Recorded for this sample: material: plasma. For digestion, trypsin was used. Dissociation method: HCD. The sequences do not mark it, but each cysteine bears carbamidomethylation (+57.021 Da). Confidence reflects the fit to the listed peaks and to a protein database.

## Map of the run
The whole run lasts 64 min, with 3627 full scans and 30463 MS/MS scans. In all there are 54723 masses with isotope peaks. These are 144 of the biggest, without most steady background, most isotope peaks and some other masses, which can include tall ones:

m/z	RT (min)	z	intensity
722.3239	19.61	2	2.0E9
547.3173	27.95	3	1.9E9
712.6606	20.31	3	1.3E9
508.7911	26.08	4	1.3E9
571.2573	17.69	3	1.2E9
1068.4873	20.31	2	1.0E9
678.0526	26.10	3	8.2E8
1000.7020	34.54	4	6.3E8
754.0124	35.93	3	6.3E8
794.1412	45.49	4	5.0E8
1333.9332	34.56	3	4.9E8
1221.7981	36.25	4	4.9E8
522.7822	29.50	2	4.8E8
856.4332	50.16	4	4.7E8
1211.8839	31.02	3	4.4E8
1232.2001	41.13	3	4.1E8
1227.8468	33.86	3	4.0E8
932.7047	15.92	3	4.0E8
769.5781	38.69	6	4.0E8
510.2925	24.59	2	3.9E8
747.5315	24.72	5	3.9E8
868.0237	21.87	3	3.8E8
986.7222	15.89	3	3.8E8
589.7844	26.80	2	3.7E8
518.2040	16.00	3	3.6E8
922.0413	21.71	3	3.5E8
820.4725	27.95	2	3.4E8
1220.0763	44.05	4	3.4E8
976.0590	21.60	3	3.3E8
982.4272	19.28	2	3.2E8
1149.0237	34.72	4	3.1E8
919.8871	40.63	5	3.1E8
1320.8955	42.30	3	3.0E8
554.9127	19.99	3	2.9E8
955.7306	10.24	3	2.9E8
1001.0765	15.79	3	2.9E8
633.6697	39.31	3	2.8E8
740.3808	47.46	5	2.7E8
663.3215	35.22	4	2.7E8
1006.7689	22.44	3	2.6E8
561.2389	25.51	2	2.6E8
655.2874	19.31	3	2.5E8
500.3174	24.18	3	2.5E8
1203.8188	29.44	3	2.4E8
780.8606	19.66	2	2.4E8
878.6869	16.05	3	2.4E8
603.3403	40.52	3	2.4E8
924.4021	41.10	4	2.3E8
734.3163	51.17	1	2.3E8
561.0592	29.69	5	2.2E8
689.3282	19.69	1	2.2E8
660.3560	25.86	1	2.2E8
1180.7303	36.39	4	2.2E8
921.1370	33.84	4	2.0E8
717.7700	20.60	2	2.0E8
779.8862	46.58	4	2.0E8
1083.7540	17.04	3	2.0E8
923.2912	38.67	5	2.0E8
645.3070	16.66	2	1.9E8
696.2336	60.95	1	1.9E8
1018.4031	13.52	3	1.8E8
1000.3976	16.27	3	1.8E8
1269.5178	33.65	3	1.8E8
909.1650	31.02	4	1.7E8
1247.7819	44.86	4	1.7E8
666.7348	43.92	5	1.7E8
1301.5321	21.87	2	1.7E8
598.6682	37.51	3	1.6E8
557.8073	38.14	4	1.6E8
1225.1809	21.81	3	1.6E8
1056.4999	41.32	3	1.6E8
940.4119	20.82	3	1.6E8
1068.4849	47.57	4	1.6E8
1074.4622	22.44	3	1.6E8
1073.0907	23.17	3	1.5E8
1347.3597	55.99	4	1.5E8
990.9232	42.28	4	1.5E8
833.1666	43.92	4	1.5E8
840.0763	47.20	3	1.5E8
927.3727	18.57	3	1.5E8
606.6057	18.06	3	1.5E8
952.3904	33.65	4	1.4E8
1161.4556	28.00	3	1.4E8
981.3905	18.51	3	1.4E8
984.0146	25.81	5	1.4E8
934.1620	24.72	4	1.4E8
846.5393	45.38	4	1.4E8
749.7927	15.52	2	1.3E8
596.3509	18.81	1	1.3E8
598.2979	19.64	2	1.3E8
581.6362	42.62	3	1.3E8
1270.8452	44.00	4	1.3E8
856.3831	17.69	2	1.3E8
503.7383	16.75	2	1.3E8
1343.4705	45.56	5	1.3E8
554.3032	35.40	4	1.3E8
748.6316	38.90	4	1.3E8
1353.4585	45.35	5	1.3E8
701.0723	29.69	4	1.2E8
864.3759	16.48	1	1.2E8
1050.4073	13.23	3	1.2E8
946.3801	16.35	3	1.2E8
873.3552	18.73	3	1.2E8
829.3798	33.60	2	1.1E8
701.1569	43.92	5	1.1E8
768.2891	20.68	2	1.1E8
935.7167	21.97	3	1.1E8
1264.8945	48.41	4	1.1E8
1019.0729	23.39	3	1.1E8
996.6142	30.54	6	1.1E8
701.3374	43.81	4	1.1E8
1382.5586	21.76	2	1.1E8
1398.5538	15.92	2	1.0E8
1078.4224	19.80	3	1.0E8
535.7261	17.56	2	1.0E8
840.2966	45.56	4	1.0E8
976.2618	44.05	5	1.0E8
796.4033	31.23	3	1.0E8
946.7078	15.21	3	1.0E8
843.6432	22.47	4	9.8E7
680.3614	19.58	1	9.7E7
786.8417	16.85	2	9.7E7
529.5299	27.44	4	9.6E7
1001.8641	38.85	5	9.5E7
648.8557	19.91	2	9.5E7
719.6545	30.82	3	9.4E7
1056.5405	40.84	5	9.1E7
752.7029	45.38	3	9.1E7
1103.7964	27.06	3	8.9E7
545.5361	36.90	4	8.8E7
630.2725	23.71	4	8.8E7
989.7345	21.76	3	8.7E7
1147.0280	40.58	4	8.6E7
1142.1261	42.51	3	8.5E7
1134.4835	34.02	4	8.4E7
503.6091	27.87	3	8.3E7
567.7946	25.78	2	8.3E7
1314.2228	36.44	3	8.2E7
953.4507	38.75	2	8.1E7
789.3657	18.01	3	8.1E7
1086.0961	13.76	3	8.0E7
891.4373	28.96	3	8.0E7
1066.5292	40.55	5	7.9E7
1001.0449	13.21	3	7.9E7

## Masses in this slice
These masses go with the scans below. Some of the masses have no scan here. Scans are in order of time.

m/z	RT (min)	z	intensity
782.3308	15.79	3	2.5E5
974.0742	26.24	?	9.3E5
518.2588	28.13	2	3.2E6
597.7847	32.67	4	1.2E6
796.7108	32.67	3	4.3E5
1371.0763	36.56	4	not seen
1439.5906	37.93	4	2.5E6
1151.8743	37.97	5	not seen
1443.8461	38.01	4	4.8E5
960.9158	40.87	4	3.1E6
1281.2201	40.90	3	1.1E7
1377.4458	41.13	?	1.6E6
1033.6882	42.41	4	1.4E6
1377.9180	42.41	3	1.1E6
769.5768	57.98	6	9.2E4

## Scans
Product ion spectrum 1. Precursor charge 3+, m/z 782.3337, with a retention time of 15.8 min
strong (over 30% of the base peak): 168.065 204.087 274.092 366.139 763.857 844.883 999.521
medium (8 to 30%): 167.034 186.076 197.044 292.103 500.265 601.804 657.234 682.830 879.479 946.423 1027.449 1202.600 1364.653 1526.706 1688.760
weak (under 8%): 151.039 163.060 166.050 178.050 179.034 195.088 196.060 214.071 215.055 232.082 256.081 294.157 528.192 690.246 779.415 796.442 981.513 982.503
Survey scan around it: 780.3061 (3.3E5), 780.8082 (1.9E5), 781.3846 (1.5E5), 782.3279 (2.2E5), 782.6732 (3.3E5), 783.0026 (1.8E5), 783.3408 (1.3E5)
Labelled peaks: {"195.09": "b2 +GH", "294.16": "b3 +V", "168.07": "HexNAc-2H2O oxonium", "186.08": "HexNAc-H2O oxonium", "204.09": "HexNAc oxonium", "274.09": "NeuAc-H2O oxonium", "292.10": "NeuAc oxonium", "366.14": "HexHexNAc oxonium", "500.27": "Y1(2+)", "528.19": "Hex2HexNAc oxonium", "601.80": "Y2(2+)", "657.23": "HexHexNAcNeuAc oxonium", "682.83": "Y3(2+)", "763.86": "Y4(2+)", "796.44": "Y0", "844.88": "Y5(2+)", "999.52": "Y1", "1202.60": "Y2", "1364.65": "Y3", "1526.71": "Y4", "1688.76": "Y5"}
Possible sequences:
* GHVN[+1548.5448]ITR: 90%

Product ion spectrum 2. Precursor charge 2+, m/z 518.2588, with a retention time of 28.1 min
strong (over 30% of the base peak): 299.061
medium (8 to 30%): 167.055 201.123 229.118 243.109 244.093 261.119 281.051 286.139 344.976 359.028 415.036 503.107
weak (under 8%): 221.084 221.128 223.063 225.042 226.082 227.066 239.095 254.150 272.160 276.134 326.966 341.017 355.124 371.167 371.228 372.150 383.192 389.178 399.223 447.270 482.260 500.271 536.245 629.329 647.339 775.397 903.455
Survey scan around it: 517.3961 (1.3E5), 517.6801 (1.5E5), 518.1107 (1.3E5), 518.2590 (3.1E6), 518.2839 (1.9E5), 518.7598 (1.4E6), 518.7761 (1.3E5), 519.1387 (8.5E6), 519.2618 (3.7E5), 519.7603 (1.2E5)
Labelled peaks: {"261.12": "y2 +QN", "389.18": "y3 +Q", "536.25": "y4 +F", "229.12": "b2 +VE", "286.14": "b3 +G", "399.22": "b4 +L", "500.27": "b5 +T", "647.34": "b6 +F", "775.40": "b7 +Q", "903.46": "b8 +Q", "243.11": "y2-H2O", "244.09": "y2-NH3", "371.17": "y3-H2O", "372.15": "y3-NH3", "482.26": "b5-H2O", "629.33": "b6-H2O", "201.12": "a2", "371.23": "a4", "254.15": "internal GLT-H2O", "272.16": "internal GLT"}
Possible sequences:
* VEGLTFQQN: 99%

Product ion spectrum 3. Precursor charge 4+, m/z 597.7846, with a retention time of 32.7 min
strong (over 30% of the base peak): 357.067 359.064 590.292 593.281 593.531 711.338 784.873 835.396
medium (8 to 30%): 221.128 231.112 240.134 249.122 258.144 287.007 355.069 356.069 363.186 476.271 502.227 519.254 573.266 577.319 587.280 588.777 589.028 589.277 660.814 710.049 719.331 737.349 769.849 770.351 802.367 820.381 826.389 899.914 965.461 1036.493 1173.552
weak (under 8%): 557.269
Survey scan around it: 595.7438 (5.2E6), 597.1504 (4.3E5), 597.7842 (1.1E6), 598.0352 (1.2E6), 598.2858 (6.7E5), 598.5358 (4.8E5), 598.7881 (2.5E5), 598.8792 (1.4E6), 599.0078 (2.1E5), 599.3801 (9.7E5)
Labelled peaks: {"363.19": "y3 +SEK", "476.27": "y4 +L", "577.32": "y5 +T", "737.35": "y6 +C", "965.46": "y8 +DI", "1036.49": "y9 +A", "1173.55": "y10 +H", "587.28": "y10(2+)", "660.81": "y11(2+) +F", "711.34": "y12(2+) +T", "784.87": "y13(2+) +F", "835.40": "y14(2+) +T", "557.27": "y14(3+)", "899.91": "y15(2+) +E", "258.14": "b2 +KE", "519.25": "b4 +FN", "590.29": "b5 +A", "719.33": "b6 +E", "820.38": "b7 +T", "769.85": "b13(2+)", "826.39": "b14(2+) +I", "240.13": "b2-H2O", "502.23": "b4-NH3", "573.27": "b5-NH3", "802.37": "b7-H2O", "593.28": "precursor-H2O(4+)", "593.53": "precursor-NH3(4+)", "221.13": "internal TF-CO", "231.11": "internal TF-H2O", "249.12": "internal TF", "770.35": "b13(2+)+i"}
Possible sequences:
* KEFNAETFTFHADICTLSEK: 99%

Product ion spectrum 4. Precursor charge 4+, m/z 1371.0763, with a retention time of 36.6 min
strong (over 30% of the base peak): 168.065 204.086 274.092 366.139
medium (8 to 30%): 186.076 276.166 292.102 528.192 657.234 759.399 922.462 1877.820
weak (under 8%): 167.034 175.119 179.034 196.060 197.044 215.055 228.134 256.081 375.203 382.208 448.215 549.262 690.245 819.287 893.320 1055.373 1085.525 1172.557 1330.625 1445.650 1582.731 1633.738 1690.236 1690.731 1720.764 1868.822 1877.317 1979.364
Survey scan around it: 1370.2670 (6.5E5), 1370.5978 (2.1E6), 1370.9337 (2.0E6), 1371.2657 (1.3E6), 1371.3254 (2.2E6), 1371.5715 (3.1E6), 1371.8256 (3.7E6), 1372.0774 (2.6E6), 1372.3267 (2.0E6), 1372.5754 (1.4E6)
Labelled peaks: no assignments
Possible sequences: unassigned

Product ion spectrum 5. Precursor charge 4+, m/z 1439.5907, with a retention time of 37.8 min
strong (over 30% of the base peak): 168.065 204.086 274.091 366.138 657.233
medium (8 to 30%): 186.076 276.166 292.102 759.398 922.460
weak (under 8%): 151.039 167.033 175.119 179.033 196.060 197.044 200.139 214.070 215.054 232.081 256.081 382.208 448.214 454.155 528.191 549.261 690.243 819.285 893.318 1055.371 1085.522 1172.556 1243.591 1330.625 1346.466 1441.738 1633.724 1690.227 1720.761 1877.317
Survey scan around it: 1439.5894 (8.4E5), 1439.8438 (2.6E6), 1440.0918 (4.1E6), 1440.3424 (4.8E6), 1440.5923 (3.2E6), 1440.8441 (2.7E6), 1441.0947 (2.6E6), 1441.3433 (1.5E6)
Labelled peaks: no assignments
Possible sequences: no peptide assigned

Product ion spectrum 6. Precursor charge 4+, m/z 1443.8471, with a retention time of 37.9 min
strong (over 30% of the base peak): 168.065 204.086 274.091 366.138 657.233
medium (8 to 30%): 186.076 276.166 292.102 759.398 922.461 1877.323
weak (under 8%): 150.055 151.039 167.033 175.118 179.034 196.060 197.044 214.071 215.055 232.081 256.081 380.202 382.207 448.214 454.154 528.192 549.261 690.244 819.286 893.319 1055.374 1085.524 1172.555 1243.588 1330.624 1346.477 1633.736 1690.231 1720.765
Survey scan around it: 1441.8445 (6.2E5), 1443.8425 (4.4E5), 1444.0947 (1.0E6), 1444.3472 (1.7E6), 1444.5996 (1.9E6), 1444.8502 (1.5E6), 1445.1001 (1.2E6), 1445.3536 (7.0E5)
Labelled peaks: no assignments
Possible sequences: unidentified

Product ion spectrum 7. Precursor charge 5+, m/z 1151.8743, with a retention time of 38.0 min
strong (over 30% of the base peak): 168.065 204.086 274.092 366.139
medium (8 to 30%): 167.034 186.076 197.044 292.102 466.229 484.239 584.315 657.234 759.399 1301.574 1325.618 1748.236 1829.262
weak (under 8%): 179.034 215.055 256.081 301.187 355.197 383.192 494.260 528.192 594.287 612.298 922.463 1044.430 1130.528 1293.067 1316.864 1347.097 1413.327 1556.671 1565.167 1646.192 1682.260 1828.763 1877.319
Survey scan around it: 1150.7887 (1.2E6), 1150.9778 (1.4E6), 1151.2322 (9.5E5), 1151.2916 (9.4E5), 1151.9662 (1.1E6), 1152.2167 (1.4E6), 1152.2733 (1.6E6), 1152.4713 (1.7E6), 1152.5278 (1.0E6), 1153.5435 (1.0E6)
Labelled peaks: no assignments
Possible sequences: no peptide assigned

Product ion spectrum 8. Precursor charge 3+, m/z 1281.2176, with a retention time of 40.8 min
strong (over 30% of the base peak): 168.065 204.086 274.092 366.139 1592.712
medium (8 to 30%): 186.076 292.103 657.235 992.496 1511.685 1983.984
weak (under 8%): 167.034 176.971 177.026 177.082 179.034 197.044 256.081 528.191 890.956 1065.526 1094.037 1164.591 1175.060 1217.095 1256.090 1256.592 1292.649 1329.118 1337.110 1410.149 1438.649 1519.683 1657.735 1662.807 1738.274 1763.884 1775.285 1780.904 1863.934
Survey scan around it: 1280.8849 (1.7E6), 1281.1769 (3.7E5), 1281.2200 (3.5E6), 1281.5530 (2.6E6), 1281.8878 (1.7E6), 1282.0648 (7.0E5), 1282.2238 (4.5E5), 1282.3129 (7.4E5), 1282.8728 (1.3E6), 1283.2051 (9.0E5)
Labelled peaks: no assignments
Possible sequences: unidentified

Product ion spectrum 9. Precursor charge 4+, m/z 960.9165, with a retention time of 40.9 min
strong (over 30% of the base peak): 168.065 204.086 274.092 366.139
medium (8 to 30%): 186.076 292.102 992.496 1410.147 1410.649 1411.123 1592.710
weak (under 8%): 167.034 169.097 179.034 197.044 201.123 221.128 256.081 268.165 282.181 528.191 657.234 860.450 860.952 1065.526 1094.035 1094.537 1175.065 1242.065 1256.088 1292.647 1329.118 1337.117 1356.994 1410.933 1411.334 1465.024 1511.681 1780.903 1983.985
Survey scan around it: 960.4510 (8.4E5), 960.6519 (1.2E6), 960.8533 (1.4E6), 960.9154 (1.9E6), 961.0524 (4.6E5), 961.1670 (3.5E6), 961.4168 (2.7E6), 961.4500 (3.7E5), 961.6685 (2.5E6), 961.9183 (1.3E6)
Labelled peaks: no assignments
Possible sequences: unknown

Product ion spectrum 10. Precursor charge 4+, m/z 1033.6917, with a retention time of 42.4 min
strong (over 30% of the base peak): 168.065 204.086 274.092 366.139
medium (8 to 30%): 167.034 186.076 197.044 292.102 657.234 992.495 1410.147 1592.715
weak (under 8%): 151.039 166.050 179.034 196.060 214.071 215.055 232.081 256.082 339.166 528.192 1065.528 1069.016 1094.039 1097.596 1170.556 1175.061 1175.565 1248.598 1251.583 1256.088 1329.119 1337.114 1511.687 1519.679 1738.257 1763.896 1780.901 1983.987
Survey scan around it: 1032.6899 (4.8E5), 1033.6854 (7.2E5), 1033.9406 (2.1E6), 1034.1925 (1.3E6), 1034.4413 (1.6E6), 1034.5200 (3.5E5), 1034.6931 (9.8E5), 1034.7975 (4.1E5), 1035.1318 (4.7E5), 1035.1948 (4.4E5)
Labelled peaks: no assignments
Possible sequences: unidentified

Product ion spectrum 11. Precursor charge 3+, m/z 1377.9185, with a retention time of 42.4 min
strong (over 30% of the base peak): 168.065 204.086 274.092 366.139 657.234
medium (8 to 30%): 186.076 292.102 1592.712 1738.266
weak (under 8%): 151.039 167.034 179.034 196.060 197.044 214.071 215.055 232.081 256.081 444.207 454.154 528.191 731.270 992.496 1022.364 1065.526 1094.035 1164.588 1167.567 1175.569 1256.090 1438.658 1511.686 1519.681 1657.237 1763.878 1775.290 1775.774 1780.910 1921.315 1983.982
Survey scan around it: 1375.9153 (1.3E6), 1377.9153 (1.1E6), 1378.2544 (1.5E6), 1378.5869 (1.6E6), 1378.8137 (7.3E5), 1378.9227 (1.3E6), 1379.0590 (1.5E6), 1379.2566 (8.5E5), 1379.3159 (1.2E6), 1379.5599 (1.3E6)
Labelled peaks: no assignments
Possible sequences: not identified

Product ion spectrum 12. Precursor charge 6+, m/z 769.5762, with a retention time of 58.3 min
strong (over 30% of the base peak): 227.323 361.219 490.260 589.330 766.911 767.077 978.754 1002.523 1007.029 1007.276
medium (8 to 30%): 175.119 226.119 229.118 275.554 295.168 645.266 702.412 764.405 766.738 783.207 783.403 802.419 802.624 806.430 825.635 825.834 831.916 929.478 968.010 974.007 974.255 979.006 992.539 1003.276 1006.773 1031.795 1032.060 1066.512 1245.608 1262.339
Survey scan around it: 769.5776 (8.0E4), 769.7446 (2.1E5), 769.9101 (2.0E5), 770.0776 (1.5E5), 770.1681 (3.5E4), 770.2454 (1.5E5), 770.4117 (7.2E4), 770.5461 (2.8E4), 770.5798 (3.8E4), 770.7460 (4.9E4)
Labelled peaks: no assignments
Possible sequences: no reliable match

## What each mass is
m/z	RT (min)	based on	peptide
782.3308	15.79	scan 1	GHVN[+1548.5448]ITR
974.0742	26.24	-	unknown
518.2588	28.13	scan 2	VEGLTFQQN
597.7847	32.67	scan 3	KEFNAETFTFHADICTLSEK
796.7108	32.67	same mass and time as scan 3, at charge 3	KEFNAETFTFHADICTLSEK
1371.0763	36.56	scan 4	unknown
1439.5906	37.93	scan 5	unknown
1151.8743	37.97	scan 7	unknown
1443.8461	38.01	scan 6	unknown
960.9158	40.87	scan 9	unknown
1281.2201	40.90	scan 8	unknown
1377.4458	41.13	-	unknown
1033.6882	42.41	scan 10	unknown
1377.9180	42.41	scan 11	unknown
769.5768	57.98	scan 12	unknown